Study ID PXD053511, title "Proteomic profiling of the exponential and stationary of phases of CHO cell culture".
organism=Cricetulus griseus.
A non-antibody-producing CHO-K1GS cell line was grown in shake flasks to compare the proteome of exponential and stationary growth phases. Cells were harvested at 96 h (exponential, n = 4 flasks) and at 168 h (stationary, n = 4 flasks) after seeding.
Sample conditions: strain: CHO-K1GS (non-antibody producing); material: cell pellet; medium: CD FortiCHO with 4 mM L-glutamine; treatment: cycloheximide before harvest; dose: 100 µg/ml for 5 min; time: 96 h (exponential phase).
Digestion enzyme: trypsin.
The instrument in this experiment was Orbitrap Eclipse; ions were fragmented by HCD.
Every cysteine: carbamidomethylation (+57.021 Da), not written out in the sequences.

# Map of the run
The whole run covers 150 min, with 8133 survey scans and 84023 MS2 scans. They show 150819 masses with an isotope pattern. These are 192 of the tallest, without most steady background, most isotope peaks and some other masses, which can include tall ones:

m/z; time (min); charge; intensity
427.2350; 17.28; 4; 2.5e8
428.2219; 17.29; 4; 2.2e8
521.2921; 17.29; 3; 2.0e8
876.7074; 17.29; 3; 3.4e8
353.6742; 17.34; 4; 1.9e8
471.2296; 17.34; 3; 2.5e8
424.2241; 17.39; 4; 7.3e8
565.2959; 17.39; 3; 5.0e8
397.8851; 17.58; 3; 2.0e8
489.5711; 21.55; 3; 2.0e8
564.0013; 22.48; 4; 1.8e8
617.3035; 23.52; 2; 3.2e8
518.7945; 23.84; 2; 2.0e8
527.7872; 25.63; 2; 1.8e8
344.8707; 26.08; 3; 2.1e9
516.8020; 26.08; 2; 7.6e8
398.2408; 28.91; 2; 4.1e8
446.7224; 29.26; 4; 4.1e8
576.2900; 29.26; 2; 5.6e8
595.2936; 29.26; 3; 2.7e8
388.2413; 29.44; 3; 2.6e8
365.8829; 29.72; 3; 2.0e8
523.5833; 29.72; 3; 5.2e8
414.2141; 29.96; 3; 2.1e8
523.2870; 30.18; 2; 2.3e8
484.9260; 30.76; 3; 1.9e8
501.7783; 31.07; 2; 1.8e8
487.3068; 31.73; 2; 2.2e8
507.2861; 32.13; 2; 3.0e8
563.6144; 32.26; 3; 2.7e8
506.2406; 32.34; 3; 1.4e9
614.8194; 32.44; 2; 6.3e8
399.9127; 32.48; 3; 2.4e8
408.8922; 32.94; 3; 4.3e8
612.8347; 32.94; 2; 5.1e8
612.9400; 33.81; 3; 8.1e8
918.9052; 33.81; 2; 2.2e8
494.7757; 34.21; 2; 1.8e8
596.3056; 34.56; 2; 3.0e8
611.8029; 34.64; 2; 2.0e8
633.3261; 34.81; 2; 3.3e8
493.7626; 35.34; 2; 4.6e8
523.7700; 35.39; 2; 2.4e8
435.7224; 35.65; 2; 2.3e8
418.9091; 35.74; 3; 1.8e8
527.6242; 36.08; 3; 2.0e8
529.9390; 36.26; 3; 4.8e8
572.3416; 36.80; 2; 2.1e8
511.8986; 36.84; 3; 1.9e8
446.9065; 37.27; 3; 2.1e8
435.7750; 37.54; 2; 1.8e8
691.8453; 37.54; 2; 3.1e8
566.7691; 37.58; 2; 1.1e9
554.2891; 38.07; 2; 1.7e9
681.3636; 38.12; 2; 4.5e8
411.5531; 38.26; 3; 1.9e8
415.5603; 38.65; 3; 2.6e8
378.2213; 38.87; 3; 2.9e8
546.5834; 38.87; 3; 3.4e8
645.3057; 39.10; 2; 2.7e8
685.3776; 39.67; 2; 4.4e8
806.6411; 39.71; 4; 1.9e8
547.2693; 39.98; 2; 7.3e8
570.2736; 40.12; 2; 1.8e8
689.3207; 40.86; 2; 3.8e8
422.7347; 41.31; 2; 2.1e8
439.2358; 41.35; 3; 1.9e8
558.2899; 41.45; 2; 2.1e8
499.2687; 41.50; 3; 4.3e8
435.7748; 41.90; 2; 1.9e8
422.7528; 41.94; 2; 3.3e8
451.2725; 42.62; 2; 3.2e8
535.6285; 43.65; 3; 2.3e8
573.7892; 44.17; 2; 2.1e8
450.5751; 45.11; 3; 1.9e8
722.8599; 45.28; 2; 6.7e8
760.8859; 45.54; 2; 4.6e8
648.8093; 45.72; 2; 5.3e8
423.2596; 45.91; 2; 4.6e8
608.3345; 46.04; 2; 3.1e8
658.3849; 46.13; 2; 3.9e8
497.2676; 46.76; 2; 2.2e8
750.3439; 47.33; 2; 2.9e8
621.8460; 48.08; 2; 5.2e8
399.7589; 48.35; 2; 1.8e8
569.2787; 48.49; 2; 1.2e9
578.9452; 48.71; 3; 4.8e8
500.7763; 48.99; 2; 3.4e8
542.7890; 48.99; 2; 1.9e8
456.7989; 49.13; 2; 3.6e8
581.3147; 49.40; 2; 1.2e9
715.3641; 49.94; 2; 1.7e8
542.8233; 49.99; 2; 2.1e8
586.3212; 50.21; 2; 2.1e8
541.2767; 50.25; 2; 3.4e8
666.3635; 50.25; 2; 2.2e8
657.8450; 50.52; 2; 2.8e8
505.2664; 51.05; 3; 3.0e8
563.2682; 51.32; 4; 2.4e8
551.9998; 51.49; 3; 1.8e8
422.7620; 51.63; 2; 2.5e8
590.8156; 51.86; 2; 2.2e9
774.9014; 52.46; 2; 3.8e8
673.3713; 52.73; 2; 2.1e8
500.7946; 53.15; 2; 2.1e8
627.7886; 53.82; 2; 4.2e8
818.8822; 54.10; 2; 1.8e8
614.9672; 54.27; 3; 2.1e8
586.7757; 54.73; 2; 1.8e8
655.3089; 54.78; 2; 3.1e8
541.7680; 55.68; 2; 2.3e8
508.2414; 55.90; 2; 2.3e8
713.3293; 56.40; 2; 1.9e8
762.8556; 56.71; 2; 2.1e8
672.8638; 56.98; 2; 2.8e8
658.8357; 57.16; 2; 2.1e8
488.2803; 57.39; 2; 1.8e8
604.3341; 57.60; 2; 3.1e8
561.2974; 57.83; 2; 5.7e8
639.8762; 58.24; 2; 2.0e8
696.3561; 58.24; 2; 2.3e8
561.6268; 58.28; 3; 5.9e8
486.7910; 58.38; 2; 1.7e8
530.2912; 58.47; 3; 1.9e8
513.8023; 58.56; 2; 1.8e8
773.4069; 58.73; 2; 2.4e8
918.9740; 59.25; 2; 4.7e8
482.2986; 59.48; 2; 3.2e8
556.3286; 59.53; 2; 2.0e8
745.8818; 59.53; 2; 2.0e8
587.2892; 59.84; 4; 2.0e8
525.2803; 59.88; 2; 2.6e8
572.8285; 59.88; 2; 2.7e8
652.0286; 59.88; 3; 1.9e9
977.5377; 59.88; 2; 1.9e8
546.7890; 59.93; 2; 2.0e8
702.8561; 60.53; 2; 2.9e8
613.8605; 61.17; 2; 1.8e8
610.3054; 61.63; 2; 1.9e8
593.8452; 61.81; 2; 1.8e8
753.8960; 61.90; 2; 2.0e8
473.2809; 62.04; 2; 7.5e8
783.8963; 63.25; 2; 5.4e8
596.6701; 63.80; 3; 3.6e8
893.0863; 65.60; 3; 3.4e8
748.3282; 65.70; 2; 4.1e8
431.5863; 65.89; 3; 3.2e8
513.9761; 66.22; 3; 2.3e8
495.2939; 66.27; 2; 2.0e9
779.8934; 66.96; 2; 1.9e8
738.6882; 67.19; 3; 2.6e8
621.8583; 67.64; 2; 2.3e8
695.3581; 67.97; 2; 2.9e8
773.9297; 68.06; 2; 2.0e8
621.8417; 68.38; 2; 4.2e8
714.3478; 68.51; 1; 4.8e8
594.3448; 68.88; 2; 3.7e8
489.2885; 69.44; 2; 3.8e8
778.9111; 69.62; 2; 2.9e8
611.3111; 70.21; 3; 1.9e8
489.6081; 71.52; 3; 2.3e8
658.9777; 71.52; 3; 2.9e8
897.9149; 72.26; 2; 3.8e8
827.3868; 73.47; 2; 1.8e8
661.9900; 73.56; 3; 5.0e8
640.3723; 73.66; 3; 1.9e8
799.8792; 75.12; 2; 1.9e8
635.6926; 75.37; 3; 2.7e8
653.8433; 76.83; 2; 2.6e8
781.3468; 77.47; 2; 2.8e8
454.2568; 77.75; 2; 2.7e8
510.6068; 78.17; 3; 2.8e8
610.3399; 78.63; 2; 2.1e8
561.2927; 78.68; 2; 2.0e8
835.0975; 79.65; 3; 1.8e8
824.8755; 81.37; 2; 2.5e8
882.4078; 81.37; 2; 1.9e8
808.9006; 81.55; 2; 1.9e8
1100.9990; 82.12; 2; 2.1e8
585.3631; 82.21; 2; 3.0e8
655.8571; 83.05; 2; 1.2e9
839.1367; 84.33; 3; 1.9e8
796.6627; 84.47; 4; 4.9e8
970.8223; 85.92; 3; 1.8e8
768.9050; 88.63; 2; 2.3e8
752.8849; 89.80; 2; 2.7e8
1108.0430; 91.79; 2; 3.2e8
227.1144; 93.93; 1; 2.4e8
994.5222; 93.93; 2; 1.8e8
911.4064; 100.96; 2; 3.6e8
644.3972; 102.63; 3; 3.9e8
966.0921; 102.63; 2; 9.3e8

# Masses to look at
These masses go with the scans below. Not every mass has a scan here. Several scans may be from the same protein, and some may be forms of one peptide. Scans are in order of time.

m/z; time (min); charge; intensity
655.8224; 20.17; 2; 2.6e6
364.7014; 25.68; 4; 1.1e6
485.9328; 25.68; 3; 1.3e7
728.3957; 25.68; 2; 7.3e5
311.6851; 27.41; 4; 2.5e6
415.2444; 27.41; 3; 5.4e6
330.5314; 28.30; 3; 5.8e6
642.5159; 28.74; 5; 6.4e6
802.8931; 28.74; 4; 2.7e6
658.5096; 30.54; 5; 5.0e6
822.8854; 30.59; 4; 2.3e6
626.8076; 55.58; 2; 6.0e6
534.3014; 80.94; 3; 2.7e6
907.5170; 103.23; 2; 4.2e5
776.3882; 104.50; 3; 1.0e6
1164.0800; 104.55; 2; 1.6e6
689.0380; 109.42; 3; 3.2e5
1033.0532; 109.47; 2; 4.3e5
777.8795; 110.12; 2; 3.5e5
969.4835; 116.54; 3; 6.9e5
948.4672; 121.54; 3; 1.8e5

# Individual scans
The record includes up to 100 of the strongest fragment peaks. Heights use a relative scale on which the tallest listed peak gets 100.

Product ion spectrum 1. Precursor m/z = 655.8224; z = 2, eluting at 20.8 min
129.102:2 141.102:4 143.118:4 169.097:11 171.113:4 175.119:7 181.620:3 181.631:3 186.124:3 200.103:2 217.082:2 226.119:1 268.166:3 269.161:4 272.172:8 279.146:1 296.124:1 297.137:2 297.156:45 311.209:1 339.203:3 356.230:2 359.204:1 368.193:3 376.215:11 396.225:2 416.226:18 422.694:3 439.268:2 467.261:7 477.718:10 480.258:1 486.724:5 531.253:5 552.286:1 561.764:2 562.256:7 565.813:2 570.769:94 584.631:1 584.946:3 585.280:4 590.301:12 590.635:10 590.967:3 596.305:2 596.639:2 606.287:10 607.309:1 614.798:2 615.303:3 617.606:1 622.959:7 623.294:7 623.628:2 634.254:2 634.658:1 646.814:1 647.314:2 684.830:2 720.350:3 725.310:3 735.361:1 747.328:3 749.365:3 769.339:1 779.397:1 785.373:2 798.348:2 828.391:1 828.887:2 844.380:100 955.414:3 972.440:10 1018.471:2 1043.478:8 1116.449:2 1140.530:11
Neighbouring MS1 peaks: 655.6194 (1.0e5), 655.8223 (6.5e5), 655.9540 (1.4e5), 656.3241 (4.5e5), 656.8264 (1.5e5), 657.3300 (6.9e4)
Suggested sequence: VAPAQPSEDGPSR
Chance of being right: 0.99
Marked peaks: y8 = 844.380; y11(2+) = 570.769; internal-PAQ = 297.156; y4 = 416.226; internal-AP = 169.097; y11 = 1140.530; y9 = 972.440; y12(2+) = 606.287; y9-H2O(2+) = 477.718; y10 = 1043.478; y11-NH3(2+) = 562.256; b5 = 467.261; y1 = 175.119; y9(2+) = 486.724; y5 = 531.253; internal-AP-CO = 141.102; b2 = 171.113; a2 = 143.118; y7 = 747.328; y9-NH3 = 955.414; b4 = 339.203; internal-APAQ = 368.193; b3 = 268.166; y8(2+) = 422.694; a5 = 439.268; y11-H2O(2+) = 561.764; p-NH3(2+) = 647.314; internal-SE = 217.082; internal-AQ = 200.103; y3 = 359.204; a4 = 311.209; p-H2O(2+) = 646.814; internal-QP = 226.119

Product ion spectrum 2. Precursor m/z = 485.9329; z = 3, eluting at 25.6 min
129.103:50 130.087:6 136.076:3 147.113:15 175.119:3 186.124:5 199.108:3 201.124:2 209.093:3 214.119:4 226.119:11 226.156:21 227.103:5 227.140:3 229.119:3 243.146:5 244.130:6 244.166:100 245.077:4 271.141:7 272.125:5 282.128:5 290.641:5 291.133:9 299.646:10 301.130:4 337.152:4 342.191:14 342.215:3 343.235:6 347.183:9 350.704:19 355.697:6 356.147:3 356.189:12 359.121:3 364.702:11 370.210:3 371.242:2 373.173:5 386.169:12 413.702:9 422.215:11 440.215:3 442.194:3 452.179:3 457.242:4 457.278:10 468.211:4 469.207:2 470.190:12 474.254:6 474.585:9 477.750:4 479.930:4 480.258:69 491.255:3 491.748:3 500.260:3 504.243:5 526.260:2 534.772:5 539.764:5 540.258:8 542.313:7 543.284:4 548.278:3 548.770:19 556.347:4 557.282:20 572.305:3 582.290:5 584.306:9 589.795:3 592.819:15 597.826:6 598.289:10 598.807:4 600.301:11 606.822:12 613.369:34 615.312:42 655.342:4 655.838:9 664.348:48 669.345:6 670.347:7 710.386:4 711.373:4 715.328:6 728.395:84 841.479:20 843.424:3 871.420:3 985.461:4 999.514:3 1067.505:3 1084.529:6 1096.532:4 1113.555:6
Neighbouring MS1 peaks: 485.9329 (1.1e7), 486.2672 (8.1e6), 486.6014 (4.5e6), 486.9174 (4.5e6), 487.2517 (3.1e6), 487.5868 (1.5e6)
Suggested sequence: KDENKIDGVNVPK
Chance of being right: 0.99
Marked peaks: y2 = 244.166; b6 = 728.395; p-NH3(3+) = 480.258; y1-H2O = 129.103; y12(2+) = 664.348; b5 = 615.312; y6 = 613.369; y2-H2O = 226.156; b10(2+) = 557.282; y8 = 841.479; b10-NH3(2+) = 548.770; y1 = 147.113; internal-DGVN = 386.169; b11(2+) = 606.822; b4-NH3 = 470.190; b6-NH3(2+) = 356.189; b2-H2O = 226.119; b7(2+) = 422.215; b6(2+) = 364.702; b5-NH3 = 598.289; y4 = 457.278; b5-NH3(2+) = 299.646; y12-NH3(2+) = 655.838; b7-NH3(2+) = 413.702; internal-GVN = 271.141; y10(2+) = 542.313; b10 = 1113.555; b6-H2O(2+) = 355.697; b2 = 244.130; y1-NH3 = 130.087; y11-H2O(2+) = 597.826; y3 = 343.235; b2-NH3 = 227.103; b3 = 373.173; internal-DGV = 272.125; internal-NK = 243.146; internal-VN-CO = 186.124; p-H2O(3+) = 479.930; b6-NH3 = 711.373; internal-DE = 245.077; y5 = 556.347; internal-VN = 214.119; b12(2+) = 655.342; b6-H2O = 710.386; b10-NH3 = 1096.532; b9(2+) = 500.260; internal-ID = 229.119; b7 = 843.424; internal-GVNV = 370.210; y2-NH3 = 227.140; b3-NH3 = 356.147; b9 = 999.514; b9-NH3(2+) = 491.748; internal-DEN = 359.121; b10-H2O(2+) = 548.278; b9-H2O(2+) = 491.255; b4-H2O = 469.207; internal-ID-CO = 201.124

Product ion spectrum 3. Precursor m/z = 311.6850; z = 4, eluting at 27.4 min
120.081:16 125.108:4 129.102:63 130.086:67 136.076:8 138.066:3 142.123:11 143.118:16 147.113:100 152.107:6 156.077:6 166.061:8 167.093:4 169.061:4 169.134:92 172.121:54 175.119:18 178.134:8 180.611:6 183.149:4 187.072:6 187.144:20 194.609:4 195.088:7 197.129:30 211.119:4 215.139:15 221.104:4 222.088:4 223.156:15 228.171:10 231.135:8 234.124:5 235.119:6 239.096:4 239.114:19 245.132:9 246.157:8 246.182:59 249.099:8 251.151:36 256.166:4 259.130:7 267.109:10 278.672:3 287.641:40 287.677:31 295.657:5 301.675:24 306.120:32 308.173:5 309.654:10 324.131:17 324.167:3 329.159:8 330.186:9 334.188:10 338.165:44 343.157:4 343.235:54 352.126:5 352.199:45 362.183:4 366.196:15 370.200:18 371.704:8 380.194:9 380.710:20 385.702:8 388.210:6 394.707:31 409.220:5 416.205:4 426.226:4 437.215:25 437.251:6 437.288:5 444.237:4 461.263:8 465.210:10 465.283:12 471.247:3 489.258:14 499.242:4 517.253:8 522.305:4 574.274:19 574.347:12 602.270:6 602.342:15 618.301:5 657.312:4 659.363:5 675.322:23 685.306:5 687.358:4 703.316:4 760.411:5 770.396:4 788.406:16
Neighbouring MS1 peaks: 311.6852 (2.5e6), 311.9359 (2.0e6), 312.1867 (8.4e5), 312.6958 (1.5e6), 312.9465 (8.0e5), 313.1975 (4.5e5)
Suggested sequence: LTHLHEGLPVK
Chance of being right: 0.99
Marked peaks: y1 = 147.113; y1-NH3 = 130.086; y1-H2O = 129.102; y2 = 246.182; y3(2+) = 172.121; y3 = 343.235; b3 = 352.199; internal-HEG-H2O = 306.120; b7(2+) = 394.707; b2-H2O = 197.129; internal-LHEG = 437.215; b5(2+) = 301.675; a2 = 187.144; internal-HEG = 324.131; b7 = 788.406; b6(2+) = 366.196; b2 = 215.139; b5 = 602.342; internal-THLH = 489.258; a5 = 574.347; b4 = 465.283; b3-H2O = 334.188; y2-H2O = 228.171; internal-LHE = 380.194; internal-HLHE = 517.253; b7-H2O(2+) = 385.702; internal-HLH = 388.210; a7 = 760.411; a4 = 437.288; internal-LHE-H2O = 362.183; b7-H2O = 770.396

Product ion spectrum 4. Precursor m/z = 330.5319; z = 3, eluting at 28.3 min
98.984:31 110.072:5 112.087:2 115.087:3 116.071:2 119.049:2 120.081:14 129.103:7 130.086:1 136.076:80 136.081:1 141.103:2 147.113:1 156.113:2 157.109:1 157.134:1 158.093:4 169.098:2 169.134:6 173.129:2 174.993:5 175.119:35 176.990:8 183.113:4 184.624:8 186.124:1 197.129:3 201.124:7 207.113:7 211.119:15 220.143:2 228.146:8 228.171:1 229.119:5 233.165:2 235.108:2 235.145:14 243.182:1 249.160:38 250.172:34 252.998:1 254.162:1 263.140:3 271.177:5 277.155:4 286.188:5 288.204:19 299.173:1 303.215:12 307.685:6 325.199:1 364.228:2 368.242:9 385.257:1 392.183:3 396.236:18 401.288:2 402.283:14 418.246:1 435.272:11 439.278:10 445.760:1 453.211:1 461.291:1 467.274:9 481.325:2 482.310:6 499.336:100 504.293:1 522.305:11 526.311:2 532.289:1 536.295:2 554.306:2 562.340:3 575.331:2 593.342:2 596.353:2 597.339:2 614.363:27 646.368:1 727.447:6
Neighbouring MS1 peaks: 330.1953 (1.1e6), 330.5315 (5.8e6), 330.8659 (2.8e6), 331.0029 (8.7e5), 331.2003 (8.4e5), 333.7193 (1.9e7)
Suggested sequence: VYIDPVKR
Chance of being right: 0.99
Marked peaks: y4 = 499.336; imm Y = 136.076; internal-YI-CO = 249.160; y1 = 175.119; y4(2+) = 250.172; y5 = 614.363; y3 = 402.283; a2 = 235.145; y2 = 303.215; internal-ID-CO = 201.124; y6 = 727.447; y4-NH3 = 482.310; y5(2+) = 307.685; internal-PV-CO = 169.134; internal-ID = 229.119; y2-NH3 = 286.188; y1-NH3 = 158.093; internal-YI = 277.155; b2 = 263.140; internal-YID = 392.183; internal-PV = 197.129; y6(2+) = 364.228; y5-NH3 = 597.339; imm R-NH3 = 112.087; y5-H2O = 596.353; y4-H2O = 481.325; y3-NH3 = 385.257; y7(2+) = 445.760; y1-H2O = 157.109; internal-VK = 228.171; y5-NH3(2+) = 299.173
Likely interfering peptide: ARPAASFLR (3+), giving b2 = 228.146; y2 = 288.204; b3 = 325.199; b4 = 396.236; y3 = 435.272; b5 = 467.274; y4 = 522.305; b6 = 554.306; y5 = 593.342

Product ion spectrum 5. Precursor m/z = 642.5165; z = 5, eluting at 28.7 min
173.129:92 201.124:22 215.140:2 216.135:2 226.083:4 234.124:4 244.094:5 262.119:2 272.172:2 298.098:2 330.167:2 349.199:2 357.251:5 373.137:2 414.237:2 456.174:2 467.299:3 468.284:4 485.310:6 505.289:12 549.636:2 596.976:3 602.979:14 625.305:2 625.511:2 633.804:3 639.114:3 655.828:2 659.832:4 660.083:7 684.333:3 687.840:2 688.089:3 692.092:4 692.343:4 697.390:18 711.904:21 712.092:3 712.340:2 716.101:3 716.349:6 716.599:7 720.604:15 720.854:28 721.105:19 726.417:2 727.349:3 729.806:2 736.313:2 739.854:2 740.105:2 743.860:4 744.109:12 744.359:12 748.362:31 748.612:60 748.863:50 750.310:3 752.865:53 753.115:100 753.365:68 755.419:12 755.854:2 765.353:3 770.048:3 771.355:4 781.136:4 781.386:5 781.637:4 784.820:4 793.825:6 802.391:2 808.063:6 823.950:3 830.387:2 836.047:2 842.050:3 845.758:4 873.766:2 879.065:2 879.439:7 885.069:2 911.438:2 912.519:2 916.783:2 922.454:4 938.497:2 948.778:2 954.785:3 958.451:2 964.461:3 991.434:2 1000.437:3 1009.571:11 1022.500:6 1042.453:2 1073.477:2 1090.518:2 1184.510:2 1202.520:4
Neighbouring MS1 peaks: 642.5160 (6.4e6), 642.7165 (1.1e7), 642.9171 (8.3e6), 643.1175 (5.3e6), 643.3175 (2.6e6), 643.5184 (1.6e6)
Suggested sequence: SLENETLNKEEDCHSPTSKPSKPDQPLK
Chance of being right: 0.99
Marked peaks: a2 = 173.129; b2 = 201.124; y13(2+) = 711.904; y6 = 697.390; y16(3+) = 602.979; y9(2+) = 505.289; y14(2+) = 755.419; y9 = 1009.571; y23(3+) = 879.439; y21(3+) = 808.063; y4 = 485.310; y3 = 357.251; y24(3+) = 922.454; y4-NH3 = 468.284; y22(3+) = 845.758; y18(3+) = 684.333; y19(3+) = 727.349; y4-H2O = 467.299; y20(3+) = 770.048; y15(2+) = 823.950; p-NH3(5+) = 639.114; b3 = 330.167; y15(3+) = 549.636; y8 = 912.519; internal-ENE = 373.137; y6(2+) = 349.199; y19(2+) = 1090.518; internal-PTSK = 414.237

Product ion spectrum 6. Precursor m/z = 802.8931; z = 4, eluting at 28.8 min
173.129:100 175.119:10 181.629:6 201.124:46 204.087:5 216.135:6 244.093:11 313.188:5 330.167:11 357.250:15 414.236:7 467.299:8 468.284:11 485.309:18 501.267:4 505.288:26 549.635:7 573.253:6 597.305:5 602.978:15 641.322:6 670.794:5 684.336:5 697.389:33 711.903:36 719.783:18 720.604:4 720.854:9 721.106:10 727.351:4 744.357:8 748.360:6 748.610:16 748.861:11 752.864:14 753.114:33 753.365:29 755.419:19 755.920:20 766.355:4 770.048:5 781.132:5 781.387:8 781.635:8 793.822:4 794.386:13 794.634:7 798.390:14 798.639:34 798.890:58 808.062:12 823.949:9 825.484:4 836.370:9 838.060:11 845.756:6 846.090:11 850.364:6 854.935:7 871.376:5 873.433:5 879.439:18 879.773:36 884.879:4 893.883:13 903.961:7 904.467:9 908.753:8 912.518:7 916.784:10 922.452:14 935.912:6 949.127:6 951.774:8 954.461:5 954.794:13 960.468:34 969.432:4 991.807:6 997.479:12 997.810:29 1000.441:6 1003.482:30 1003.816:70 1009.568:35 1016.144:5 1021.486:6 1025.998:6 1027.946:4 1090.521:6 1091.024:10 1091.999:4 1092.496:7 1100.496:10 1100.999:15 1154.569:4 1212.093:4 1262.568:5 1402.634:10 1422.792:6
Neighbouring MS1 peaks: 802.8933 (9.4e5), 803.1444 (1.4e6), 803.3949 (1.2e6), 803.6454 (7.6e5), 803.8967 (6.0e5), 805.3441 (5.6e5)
Same neutral mass as scan 5, at another charge and at about the same time. The peaks in common include scan 5's y18(3+), y19(2+), y19(3+), y20(3+), y21(3+), y22(3+), y23(3+) and y24(3+).
Suggested sequence: SLENETLNKEEDCHSPTSKPSKPDQPLK
Chance of being right: 0.99
Marked peaks: a2 = 173.129; y26(3+)+i = 1003.816; p-NH3(4+)+i = 798.890; b2 = 201.124; y23(3+)+i = 879.773; y13(2+) = 711.903; y9 = 1009.568; y25(3+) = 960.468; p-NH3(4+) = 798.639; y6 = 697.389; y26(4+)+i = 753.114; y26(3+) = 1003.482; y26(4+)+2i = 753.365; y9(2+) = 505.288; y14(2+)+i = 755.920; y14(2+) = 755.419; y4 = 485.309; y23(3+) = 879.439; b19(2+)+i = 1100.999; y3 = 357.250; y16(3+) = 602.978; y24(3+) = 922.452; p-H2O(4+) = 798.390; y26(4+) = 752.864; b15(2+) = 893.883; y21(3+) = 808.062; y4-NH3 = 468.284; b22(3+) = 838.060; y22(3+)+i = 846.090; b3 = 330.167; internal-EN = 244.093; y25(4+)+2i = 721.106; y19(2+)+i = 1091.024; b19(2+) = 1100.496; b12 = 1402.634; y15(2+) = 823.949; y16(2+)+i = 904.467; y25(4+)+i = 720.854; b24(3+) = 908.753; y27(4+)+2i = 781.635; y4-H2O = 467.299; y27(4+)+i = 781.387; internal-PTSK = 414.236; y16(2+) = 903.961; y15(3+) = 549.635; y8 = 912.518; b14(2+) = 850.364; b5 = 573.253; y19(2+) = 1090.521; y13 = 1422.792; internal-SK = 216.135; y22(3+) = 845.756; y17(3+) = 641.322; y18(2+) = 1025.998; b27(3+) = 1021.486; y20(3+) = 770.048; internal-SKP = 313.188; y27(4+) = 781.132; y18(3+) = 684.336; y7 = 825.484; y25(4+) = 720.604; b20(3+) = 766.355; b18-NH3(2+) = 1027.946; y19(3+) = 727.351; b15-H2O(2+) = 884.879; y20(2+) = 1154.569

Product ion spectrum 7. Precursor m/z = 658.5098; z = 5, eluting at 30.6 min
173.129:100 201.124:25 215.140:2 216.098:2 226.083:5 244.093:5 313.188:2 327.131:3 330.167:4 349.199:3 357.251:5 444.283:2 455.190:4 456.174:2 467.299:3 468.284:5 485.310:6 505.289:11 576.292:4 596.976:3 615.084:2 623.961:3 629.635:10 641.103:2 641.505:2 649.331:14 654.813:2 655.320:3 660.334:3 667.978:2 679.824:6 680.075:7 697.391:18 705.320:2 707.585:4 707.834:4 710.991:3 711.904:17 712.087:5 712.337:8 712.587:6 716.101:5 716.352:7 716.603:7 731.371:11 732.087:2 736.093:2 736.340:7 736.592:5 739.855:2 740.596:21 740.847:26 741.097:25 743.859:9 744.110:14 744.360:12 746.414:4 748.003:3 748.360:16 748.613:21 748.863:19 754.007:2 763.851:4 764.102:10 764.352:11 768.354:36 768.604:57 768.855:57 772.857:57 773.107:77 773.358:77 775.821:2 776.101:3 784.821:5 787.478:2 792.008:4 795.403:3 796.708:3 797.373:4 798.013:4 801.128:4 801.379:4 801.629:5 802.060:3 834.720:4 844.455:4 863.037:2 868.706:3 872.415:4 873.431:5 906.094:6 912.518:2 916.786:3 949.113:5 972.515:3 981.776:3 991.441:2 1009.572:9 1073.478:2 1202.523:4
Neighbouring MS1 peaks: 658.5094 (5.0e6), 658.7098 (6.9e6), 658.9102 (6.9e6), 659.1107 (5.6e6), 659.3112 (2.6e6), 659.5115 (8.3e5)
Against scan 5, this peptide measures about 79.97 Da heavier. The peaks in common include scan 5's y3, y4, y6, y6(2+), y8, y9, y9(2+) and y13(2+). Moved by the same mass, divided by the ion's charge: that scan's y14(2+) to 795.403, y15(3+) to 576.292, y16(3+) to 629.635, y18(3+) to 710.991, y19(3+) to 754.007.
Suggested sequence: SLENETLNKEEDCHS(+79.97)PTSKPSKPDQPLK
Chance of being right: 0.95
Marked peaks: a2 = 173.129; b2 = 201.124; y6 = 697.391; y13(2+) = 711.904; y9(2+) = 505.289; y16(3+) = 629.635; y9 = 1009.572; y4 = 485.310; y23(3+) = 906.094; y24(3+) = 949.113; y3 = 357.251; y4-NH3 = 468.284; y21(3+) = 834.720; y22(3+) = 872.415; y15(3+) = 576.292; y14-H3PO4(2+) = 746.414; b3 = 330.167; y14(2+) = 795.403; y20(3+) = 796.708; y4-H2O = 467.299; y6(2+) = 349.199; y18(3+) = 710.991; y17(3+) = 667.978; y27(5+) = 641.103; y19(3+) = 754.007; internal-SKP = 313.188; y8 = 912.518

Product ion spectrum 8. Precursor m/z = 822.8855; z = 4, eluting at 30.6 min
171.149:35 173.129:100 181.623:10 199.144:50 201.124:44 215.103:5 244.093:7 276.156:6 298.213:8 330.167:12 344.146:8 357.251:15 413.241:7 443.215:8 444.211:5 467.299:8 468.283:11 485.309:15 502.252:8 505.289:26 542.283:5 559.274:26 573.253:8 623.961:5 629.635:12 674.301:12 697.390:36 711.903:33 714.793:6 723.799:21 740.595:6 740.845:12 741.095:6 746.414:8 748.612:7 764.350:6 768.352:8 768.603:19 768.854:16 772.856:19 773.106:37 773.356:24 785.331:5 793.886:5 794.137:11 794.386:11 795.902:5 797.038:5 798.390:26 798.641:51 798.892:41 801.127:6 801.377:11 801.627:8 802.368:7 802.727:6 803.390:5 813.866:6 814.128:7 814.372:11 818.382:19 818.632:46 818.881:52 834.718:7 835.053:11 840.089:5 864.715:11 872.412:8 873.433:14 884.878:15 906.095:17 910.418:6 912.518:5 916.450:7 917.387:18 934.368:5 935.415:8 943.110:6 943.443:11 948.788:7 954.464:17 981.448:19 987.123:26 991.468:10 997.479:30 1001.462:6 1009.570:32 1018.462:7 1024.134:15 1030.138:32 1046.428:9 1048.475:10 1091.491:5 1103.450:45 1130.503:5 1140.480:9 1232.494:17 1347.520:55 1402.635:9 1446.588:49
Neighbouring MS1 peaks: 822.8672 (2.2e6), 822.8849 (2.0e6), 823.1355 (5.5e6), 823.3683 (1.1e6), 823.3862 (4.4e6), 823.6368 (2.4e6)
Same neutral mass as scan 7, in a different charge state and at about the same time. Recurring here: that scan's y8, y9, y9(2+), y13(2+), y16(3+), y21(3+), y22(3+) and y23(3+).
Suggested sequence: SLENETLNKEEDCHS(+79.97)PTSKPSKPDQPLK
Chance of being right: 0.99
Marked peaks: a2 = 173.129; p-NH3(4+)+i = 818.881; p-H3PO4(4+)+i = 798.641; p-NH3(4+) = 818.632; b2 = 201.124; p-H3PO4(4+)+2i = 798.892; y26(4+)+i = 773.106; y6 = 697.390; y13(2+) = 711.903; y26(3+) = 1030.138; y9 = 1009.570; y25(3+) = 987.123; y9(2+) = 505.289; p-H3PO4(4+) = 798.390; y26(4+)+2i = 773.356; p-H2O(4+) = 818.382; y26(4+) = 772.856; y23(3+) = 906.095; b15-H3PO4(2+) = 884.878; y4 = 485.309; y3 = 357.251; y16(3+) = 629.635; b3 = 330.167; b6 = 674.301; y25(4+)+i = 740.845; y4-NH3 = 468.283; y27(4+)+i = 801.377; y21(3+)+i = 835.053; b22(3+) = 864.715; b12 = 1402.635; b19(2+) = 1140.480; y22(3+) = 872.412; y27(4+)+2i = 801.627; y14-H3PO4(2+) = 746.414; b24(3+) = 935.415; y4-H2O = 467.299; b5 = 573.253; y21(3+) = 834.718; y25(4+)+2i = 741.095; y17(2+) = 1001.462; y25(4+) = 740.595; y27(4+) = 801.127; y8 = 912.518; y19(2+) = 1130.503; b4 = 444.211; b19-H3PO4(2+) = 1091.491

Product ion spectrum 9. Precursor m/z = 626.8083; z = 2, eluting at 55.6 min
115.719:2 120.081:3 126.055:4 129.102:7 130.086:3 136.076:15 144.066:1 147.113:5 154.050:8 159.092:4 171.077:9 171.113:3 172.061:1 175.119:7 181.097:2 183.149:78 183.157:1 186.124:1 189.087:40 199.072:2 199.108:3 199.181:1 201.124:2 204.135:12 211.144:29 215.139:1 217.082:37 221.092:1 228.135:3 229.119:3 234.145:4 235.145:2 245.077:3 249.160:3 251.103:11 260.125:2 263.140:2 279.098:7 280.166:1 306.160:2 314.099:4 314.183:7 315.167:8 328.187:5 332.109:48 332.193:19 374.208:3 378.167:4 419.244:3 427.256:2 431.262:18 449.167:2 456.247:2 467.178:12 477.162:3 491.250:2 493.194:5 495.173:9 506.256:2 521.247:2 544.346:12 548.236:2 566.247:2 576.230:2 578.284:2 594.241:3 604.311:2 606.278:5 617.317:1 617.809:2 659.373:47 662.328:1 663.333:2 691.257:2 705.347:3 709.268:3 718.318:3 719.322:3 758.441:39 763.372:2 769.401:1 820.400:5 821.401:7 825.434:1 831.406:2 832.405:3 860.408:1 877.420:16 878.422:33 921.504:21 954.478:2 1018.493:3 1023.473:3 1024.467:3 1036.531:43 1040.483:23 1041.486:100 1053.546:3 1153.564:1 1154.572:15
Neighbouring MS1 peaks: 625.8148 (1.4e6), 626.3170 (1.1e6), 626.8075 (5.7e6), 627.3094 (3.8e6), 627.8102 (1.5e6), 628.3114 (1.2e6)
Suggested sequence: SEDYVDIVQGK
Chance of being right: 0.99
Marked peaks: b3 = 332.109; y6 = 659.373; y9 = 1036.531; a2 = 189.087; y7 = 758.441; b2 = 217.082; y8 = 921.504; y3 = 332.193; y4 = 431.262; imm Y = 136.076; a4 = 467.178; y5 = 544.346; y2 = 204.135; internal-DY-CO = 251.103; b4 = 495.173; y3-NH3 = 315.167; internal-DY = 279.098; y3-H2O = 314.183; y1-H2O = 129.102; internal-DYVD = 493.194; internal-VDI = 328.187; y1 = 147.113; internal-DYV = 378.167; b3-H2O = 314.099; internal-ED = 245.077; internal-DI = 229.119; b4-H2O = 477.162; internal-VQ = 228.135; b6 = 709.268; b5 = 594.241; y1-NH3 = 130.086; a5 = 566.247; internal-YV-CO = 235.145; internal-DI-CO = 201.124; b5-H2O = 576.230; b6-H2O = 691.257; internal-YVDI = 491.250; internal-VDIV = 427.256; b2-H2O = 199.072; internal-DIVQ = 456.247; internal-YV = 263.140; y2-H2O = 186.124

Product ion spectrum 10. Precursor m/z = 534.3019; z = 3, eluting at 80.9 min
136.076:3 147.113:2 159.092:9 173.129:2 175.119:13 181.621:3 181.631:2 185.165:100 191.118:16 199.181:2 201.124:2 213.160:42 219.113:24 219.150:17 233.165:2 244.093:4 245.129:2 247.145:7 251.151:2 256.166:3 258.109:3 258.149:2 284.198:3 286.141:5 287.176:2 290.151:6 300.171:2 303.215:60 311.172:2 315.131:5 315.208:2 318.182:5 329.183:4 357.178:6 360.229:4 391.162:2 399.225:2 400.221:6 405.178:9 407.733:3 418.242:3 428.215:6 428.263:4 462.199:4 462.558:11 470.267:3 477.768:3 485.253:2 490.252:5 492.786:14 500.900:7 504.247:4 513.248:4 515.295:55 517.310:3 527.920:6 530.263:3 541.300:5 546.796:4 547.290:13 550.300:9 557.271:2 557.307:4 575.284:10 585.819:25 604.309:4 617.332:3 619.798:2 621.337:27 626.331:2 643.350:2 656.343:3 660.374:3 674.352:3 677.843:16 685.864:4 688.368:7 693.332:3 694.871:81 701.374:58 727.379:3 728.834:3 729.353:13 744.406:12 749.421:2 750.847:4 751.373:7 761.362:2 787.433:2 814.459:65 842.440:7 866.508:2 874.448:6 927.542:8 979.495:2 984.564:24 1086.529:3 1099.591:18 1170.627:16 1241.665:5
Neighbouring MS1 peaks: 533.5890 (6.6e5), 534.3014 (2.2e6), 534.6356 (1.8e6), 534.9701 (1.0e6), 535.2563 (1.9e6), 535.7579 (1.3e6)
Suggested sequence: IVFAADGILWPDKR
Chance of being right: 0.99
Marked peaks: a2 = 185.165; y12(2+) = 694.871; y6 = 814.459; y2 = 303.215; y5 = 701.374; y4 = 515.295; b2 = 213.160; y11(2+) = 621.337; y10(2+) = 585.819; internal-FA = 219.113; y8 = 984.564; y9 = 1099.591; internal-VF-CO = 219.150; internal-FA-CO = 191.118; y10 = 1170.627; y8(2+) = 492.786; y1 = 175.119; y13(2+) = 744.406; internal-FAAD = 405.178; y9(2+) = 550.300; imm W = 159.092; y7 = 927.542; internal-VF = 247.145; internal-ADGI = 357.178; internal-FAA = 290.151; internal-VFA = 318.182; y11 = 1241.665; internal-DGI = 286.141; internal-AADG = 315.131; y9-H2O(2+) = 541.300; b3 = 360.229; internal-ADG = 244.093; y12-H2O(2+) = 685.864; y3 = 418.242; y6(2+) = 407.733; internal-GIL = 284.198; b6 = 617.332; internal-AAD = 258.109; b7 = 674.352; b7-H2O = 656.343; internal-LW = 300.171; y4(2+) = 258.149; b8 = 787.433; internal-DGIL = 399.225

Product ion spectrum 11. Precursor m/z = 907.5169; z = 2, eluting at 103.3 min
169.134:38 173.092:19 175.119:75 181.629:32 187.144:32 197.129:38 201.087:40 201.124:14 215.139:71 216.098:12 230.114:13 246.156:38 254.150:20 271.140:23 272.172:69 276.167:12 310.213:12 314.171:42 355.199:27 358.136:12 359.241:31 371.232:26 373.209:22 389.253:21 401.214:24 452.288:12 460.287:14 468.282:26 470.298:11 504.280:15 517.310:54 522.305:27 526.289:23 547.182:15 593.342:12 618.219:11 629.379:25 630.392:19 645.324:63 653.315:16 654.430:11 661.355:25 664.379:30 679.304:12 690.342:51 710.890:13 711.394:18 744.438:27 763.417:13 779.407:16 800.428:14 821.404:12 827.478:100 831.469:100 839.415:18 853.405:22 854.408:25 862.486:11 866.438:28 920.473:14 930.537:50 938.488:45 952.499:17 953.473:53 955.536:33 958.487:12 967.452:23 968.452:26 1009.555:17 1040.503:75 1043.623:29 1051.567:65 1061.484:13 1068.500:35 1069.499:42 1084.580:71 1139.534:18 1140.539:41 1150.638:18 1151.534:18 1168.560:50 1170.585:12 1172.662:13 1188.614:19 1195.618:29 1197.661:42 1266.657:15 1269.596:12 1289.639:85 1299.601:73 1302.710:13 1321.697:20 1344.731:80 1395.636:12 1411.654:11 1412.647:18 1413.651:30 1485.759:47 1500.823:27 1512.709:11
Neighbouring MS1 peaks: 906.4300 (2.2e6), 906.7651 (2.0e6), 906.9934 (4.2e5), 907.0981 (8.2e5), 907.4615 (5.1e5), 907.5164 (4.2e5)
Suggested sequence: VTIGVFIEQPTPFLPR
Chance of being right: 0.99
Marked peaks: y7 = 827.478; y11 = 1344.731; y1 = 175.119; y9 = 1084.580; y2 = 272.172; y10 = 1197.661; y8 = 955.536; y13 = 1500.823; b4 = 371.232; y5 = 629.379; b2 = 201.124; b5-H2O = 452.288; b5 = 470.298
Likely interfering peptide: GTITIQDTGIGMTQEELVSNLGTIAR (3+), giving y2 = 246.156; y3 = 359.241; b4 = 373.209; y4 = 460.287; y5 = 517.310; y6 = 630.392; y7 = 744.438; y8 = 831.469; y9 = 930.537; y10 = 1043.623; y11 = 1172.662; b13 = 1289.639

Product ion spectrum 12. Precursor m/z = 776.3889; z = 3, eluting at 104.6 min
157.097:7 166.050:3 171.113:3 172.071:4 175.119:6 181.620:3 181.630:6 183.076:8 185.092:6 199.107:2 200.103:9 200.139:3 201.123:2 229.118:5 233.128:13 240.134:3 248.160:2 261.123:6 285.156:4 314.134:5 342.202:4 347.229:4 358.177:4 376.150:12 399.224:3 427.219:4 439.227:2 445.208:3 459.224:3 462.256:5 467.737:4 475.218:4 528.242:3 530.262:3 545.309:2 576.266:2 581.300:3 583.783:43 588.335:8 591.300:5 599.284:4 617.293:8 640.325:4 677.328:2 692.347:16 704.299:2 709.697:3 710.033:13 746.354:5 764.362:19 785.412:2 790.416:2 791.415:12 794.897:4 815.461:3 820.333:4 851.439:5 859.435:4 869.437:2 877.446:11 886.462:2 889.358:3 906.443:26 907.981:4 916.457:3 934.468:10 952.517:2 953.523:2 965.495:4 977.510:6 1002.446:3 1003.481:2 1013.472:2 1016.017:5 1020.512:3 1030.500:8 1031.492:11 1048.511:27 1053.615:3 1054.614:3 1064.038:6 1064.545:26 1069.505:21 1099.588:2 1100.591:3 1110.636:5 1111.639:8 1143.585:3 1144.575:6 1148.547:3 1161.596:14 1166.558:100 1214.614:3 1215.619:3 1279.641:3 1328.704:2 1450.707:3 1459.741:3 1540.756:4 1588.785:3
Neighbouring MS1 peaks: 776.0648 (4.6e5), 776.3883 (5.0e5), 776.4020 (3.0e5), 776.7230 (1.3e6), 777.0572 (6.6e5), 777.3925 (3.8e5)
Suggested sequence: SPPYTAFLGNLPYDVTEDSIK
Chance of being right: 0.99
Marked peaks: y10 = 1166.558; y10(2+) = 583.783; b10 = 1048.511; y8 = 906.443; y9 = 1069.505; b7 = 764.362; y6 = 692.347; b11 = 1161.596; internal-PY-CO = 233.128; internal-PYD = 376.150; y7 = 791.415; b10-NH3 = 1031.492; b8 = 877.446; b9 = 934.468; b6 = 617.293; b10-H2O = 1030.500; a2 = 157.097; b2 = 185.092; internal-PY = 261.123; b11-NH3 = 1144.575; b7-H2O = 746.354; y5 = 591.300; y4 = 462.256; internal-LGN = 285.156; y11(2+) = 640.325; internal-PPY = 358.177; internal-GN = 172.071; internal-PYDV = 475.218; b6-H2O = 599.284; y3 = 347.229; b8-H2O = 859.435; b11-H2O = 1143.585; b9-H2O = 916.457; y10-H2O = 1148.547; internal-PPYTA = 530.262; a10 = 1020.512; internal-PPYT = 459.224; internal-LG = 171.113; y13 = 1450.707; y11 = 1279.641; b5-H2O = 528.242; b4 = 445.208; internal-PPYTAF = 677.328; internal-VT = 201.123; internal-PYDVT = 576.266

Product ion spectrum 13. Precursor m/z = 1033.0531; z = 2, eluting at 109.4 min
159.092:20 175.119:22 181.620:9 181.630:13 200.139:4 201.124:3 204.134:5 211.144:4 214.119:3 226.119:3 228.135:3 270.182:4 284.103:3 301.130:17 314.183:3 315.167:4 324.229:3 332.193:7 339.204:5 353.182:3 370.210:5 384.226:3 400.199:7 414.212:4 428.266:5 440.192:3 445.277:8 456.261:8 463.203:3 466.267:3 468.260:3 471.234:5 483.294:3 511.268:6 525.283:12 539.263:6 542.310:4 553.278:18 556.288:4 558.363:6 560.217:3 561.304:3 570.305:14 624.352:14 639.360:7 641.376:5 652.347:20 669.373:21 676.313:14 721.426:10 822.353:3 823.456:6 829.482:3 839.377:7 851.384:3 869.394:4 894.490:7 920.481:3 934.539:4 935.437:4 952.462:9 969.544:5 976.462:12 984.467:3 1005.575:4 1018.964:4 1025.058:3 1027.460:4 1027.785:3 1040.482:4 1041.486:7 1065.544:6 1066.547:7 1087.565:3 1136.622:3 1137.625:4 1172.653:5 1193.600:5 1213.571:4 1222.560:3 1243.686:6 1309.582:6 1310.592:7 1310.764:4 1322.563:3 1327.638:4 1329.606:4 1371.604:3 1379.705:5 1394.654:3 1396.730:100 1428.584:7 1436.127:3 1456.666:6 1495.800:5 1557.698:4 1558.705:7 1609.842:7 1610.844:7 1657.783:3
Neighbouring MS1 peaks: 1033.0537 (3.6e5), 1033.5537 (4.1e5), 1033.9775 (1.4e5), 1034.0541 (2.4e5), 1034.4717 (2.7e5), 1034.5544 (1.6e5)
Suggested sequence: VGIWNVPYMANVYLIQGK
Chance of being right: 0.99
Marked peaks: y12 = 1396.730; b6 = 669.373; imm W = 159.092; b6-NH3 = 652.347; b5-NH3 = 553.278; b5 = 570.305; internal-PYMANV = 676.313; y6 = 721.426; b4 = 456.261; y4 = 445.277; internal-WNV = 400.199; y14+i = 1610.844; y3 = 332.193; y14 = 1609.842; y5 = 558.363; y12-NH3 = 1379.705; a6 = 641.376; internal-GIWN = 471.234; y13 = 1495.800; y2 = 204.134; a4 = 428.266; y3-NH3 = 315.167; a5 = 542.310; b3 = 270.182; y9 = 1005.575; y10+i = 1137.625; internal-IWN = 414.212; y8 = 934.539; internal-PYMA = 463.203; y10 = 1136.622; y3-H2O = 314.183

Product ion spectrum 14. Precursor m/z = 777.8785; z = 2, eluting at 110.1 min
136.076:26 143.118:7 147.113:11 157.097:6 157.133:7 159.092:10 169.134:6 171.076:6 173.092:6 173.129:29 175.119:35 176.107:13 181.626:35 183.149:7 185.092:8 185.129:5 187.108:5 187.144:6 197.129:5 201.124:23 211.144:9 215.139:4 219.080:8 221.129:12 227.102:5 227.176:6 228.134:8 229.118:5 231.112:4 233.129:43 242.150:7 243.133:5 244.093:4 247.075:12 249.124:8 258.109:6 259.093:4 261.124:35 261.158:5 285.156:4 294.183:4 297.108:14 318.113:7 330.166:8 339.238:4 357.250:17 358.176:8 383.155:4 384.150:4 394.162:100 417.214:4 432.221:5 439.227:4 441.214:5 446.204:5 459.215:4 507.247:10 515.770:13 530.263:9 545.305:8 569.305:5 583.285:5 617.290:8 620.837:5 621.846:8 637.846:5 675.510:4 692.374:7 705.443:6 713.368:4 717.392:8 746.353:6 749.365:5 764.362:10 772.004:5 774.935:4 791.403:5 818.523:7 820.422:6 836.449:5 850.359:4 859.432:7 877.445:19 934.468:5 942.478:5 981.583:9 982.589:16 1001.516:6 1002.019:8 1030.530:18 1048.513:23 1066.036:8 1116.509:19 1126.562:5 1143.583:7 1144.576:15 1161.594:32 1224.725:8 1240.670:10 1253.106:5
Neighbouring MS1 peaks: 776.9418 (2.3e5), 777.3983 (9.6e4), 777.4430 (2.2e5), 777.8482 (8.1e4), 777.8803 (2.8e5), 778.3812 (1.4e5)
Compared with scan 12, the neutral mass is about 772.40 Da lighter. Recurring here: that scan's b2, b6, b7, b8, b9, b10 and b11. Shifted by that mass: scan 12's y9 to 297.108 (y2 here), y10 to 394.162 (y3 here), y11 to 507.247 (y4 here).
Suggested sequence: SPPYTAFLGNLPYD
Chance of being right: 0.99
Marked peaks: y3 = 394.162; b11 = 1161.594; imm Y = 136.076; b10 = 1048.513; b8 = 877.445; b11-NH3 = 1144.576; y2 = 297.108; y4 = 507.247; b7 = 764.362; internal-PPYTA = 530.263; b2 = 185.092; b6 = 617.290; internal-PPY = 358.176; b8-H2O = 859.432; b11-H2O = 1143.583; a2 = 157.097; b7-H2O = 746.353; b9 = 934.468; internal-LGN = 285.156

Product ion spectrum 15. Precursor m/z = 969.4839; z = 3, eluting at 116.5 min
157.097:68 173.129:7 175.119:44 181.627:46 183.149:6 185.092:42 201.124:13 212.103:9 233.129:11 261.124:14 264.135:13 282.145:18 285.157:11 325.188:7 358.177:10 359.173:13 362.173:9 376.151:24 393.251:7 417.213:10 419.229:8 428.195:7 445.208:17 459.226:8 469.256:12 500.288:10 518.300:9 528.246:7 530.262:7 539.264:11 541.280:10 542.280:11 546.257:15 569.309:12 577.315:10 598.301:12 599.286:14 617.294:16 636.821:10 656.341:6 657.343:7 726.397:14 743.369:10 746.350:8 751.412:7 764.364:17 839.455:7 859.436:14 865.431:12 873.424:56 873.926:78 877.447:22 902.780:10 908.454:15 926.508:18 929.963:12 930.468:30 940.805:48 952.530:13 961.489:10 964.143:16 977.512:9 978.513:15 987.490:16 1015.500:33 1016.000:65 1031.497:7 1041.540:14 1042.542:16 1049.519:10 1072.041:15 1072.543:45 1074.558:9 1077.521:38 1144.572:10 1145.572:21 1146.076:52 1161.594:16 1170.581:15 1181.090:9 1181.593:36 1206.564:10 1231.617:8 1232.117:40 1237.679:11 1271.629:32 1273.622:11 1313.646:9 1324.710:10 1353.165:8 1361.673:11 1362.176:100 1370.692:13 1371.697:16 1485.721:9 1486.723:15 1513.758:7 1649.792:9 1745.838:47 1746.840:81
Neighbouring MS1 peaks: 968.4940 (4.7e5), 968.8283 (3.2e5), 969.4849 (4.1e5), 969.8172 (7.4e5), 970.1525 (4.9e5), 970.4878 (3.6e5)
Compared with scan 12, this peptide measures about 579.28 Da heavier. Recurring here: scan 12's b2, b4, b6, b7, b8 and b11. Moved by the same mass: scan 12's y3 to 926.508 (y7 here), y4 to 1041.540 (y8 here), y5 to 1170.581 (y9 here), y6 to 1271.629 (y10 here), y7 to 1370.692 (y11 here).
Suggested sequence: SPPYTAFLGNLPYDVTEDSIKEFFR
Chance of being right: 0.99
Marked peaks: y14+i = 1746.840; y14(2+)+i = 873.926; a2 = 157.097; y17(2+)+i = 1016.000; y14(2+) = 873.424; b21-H2O(2+) = 1146.076; y14 = 1745.838; y1 = 175.119; b2 = 185.092; y17(2+) = 1015.500; y10 = 1271.629; internal-PYD = 376.151; b8 = 877.447; y19(2+) = 1145.572; y7 = 926.508; b3 = 282.145; b7 = 764.364; b4 = 445.208; b11 = 1161.594; b6 = 617.294; y11+i = 1371.697; y8+i = 1042.542; y9 = 1170.581; y12+i = 1486.723; b5 = 546.257; y18(2+) = 1072.041; b6-H2O = 599.286; internal-PY = 261.124; y5 = 726.397; y8 = 1041.540; b8-H2O = 859.436; y11 = 1370.692; internal-VT = 201.124; b3-H2O = 264.135; y15(2+) = 929.963; y4 = 598.301; y3 = 469.256; internal-PY-CO = 233.129; y23(2+) = 1361.673; internal-LGN = 285.157; a4 = 417.213; y12(2+) = 743.369; internal-PPY = 358.177; b11-NH3 = 1144.572; y12 = 1485.721; y20(2+) = 1181.090; internal-PYT = 362.173; internal-IKEF = 518.300; b7-H2O = 746.350; y23-NH3(2+) = 1353.165; internal-PPYT = 459.226; y21(2+) = 1231.617; b5-H2O = 528.246; internal-PPYTA = 530.262; internal-NLP = 325.188; internal-VT-CO = 173.129

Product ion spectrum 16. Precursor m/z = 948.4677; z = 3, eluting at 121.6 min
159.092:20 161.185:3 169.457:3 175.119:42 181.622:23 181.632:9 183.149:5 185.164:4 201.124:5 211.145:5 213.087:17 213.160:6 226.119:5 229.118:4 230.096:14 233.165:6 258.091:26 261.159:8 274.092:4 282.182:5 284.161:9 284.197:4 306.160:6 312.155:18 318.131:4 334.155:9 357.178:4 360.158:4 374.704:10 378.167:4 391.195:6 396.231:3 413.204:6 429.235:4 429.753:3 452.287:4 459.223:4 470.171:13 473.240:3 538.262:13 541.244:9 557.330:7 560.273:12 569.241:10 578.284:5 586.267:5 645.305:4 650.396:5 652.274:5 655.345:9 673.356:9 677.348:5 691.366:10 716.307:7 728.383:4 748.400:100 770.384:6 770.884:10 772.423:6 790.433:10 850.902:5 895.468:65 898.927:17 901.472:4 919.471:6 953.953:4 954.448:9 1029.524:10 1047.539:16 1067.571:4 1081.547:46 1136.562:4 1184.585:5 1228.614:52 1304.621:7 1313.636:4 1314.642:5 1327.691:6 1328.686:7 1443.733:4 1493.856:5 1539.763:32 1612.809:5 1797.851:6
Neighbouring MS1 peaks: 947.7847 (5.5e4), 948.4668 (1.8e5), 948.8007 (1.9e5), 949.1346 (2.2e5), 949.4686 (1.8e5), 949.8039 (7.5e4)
Suggested sequence: IFTESIVEQPCPDVFWFPIFSER
Chance of being right: 0.99
Marked peaks: y6 = 748.400; y7 = 895.468; y9 = 1228.614; y8 = 1081.547; y1 = 175.119; y12 = 1539.763; internal-PC = 258.091; imm W = 159.092; internal-PDV = 312.155; y14(2+) = 898.927; internal-PD = 213.087; b9 = 1047.539; internal-PC-CO = 230.096; y4 = 538.262; internal-PCPD = 470.171; b5-H2O = 560.273; internal-PCPDV = 569.241; y6(2+) = 374.704; b6 = 691.366; b7 = 790.433; y12(2+)+i = 770.884; b9-H2O = 1029.524; y10-H2O(2+) = 655.345; internal-FW = 334.155; b6-H2O = 673.356; y15-NH3(2+) = 954.448; b2 = 261.159; y10+i = 1328.686; internal-PCPDVF = 716.307; b11 = 1304.621; y12(2+) = 770.384; internal-FW-CO = 306.160; b8 = 919.471; y3 = 391.195; a2 = 233.165; b7-H2O = 772.423; y10 = 1327.691; internal-IV = 213.160; internal-PI-CO = 183.149; internal-QP = 226.119; internal-PI = 211.145; internal-SI = 201.124; b5 = 578.284; internal-PDVF = 459.223; internal-VEQ = 357.178; internal-FTE-H2O = 360.158; b8-H2O = 901.472; internal-ESIV = 429.235; internal-TES = 318.131; internal-FTE = 378.167; y15-H2O(2+) = 953.953; internal-PDVFW = 645.305; internal-IV-CO = 185.164; internal-VE = 229.118; b4-H2O = 473.240

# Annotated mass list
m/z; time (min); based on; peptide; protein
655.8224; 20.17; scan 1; VAPAQPSEDGPSR; Eif4b
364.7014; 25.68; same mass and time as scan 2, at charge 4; KDENKIDGVNVPK; Eif4b
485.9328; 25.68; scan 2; KDENKIDGVNVPK; Eif4b
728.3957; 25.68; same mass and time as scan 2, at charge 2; KDENKIDGVNVPK; Eif4b
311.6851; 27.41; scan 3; LTHLHEGLPVK; Plod2
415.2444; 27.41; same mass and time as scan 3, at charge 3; LTHLHEGLPVK; Plod2
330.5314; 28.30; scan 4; VYIDPVKR; Plod2
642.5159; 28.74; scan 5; SLENETLNKEEDCHSPTSKPSKPDQPLK; Eif4b
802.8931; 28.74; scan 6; SLENETLNKEEDCHSPTSKPSKPDQPLK; Eif4b
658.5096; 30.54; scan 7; SLENETLNKEEDCHS(+79.97)PTSKPSKPDQPLK; Eif4b
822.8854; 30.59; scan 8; SLENETLNKEEDCHS(+79.97)PTSKPSKPDQPLK; Eif4b
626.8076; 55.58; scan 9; SEDYVDIVQGK; Plod2
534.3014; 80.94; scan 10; IVFAADGILWPDKR; Plod2
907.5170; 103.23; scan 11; VTIGVFIEQPTPFLPR; Plod2
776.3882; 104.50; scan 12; SPPYTAFLGNLPYDVTEDSIK; Eif4b
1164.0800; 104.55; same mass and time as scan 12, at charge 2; SPPYTAFLGNLPYDVTEDSIK; Eif4b
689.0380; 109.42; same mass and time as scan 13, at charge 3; VGIWNVPYMANVYLIQGK; Plod2
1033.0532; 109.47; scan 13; VGIWNVPYMANVYLIQGK; Plod2
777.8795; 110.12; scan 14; SPPYTAFLGNLPYD; Eif4b
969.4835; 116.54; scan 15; SPPYTAFLGNLPYDVTEDSIKEFFR; Eif4b
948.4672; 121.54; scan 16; IFTESIVEQPCPDVFWFPIFSER; Plod2

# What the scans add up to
- Scans 1, 2, 5, 6, 7, 8, 12, 14 and 15: 6 peptides of Eukaryotic translation initiation factor 4B (Eif4b, G3IH96). These scans cover residues 93-117, 450-477 and 517-542 of its 616 residues.
- Scans 3, 4, 9, 10, 11, 13 and 16: 7 peptides of Procollagen-lysine,2-oxoglutarate 5-dioxygenase 2 (Plod2, A0A8C2N5H0). These scans cover residues 141-154, 203-210, 303-318, 446-456, 458-475, 578-600 and 740-750 of its 763 residues.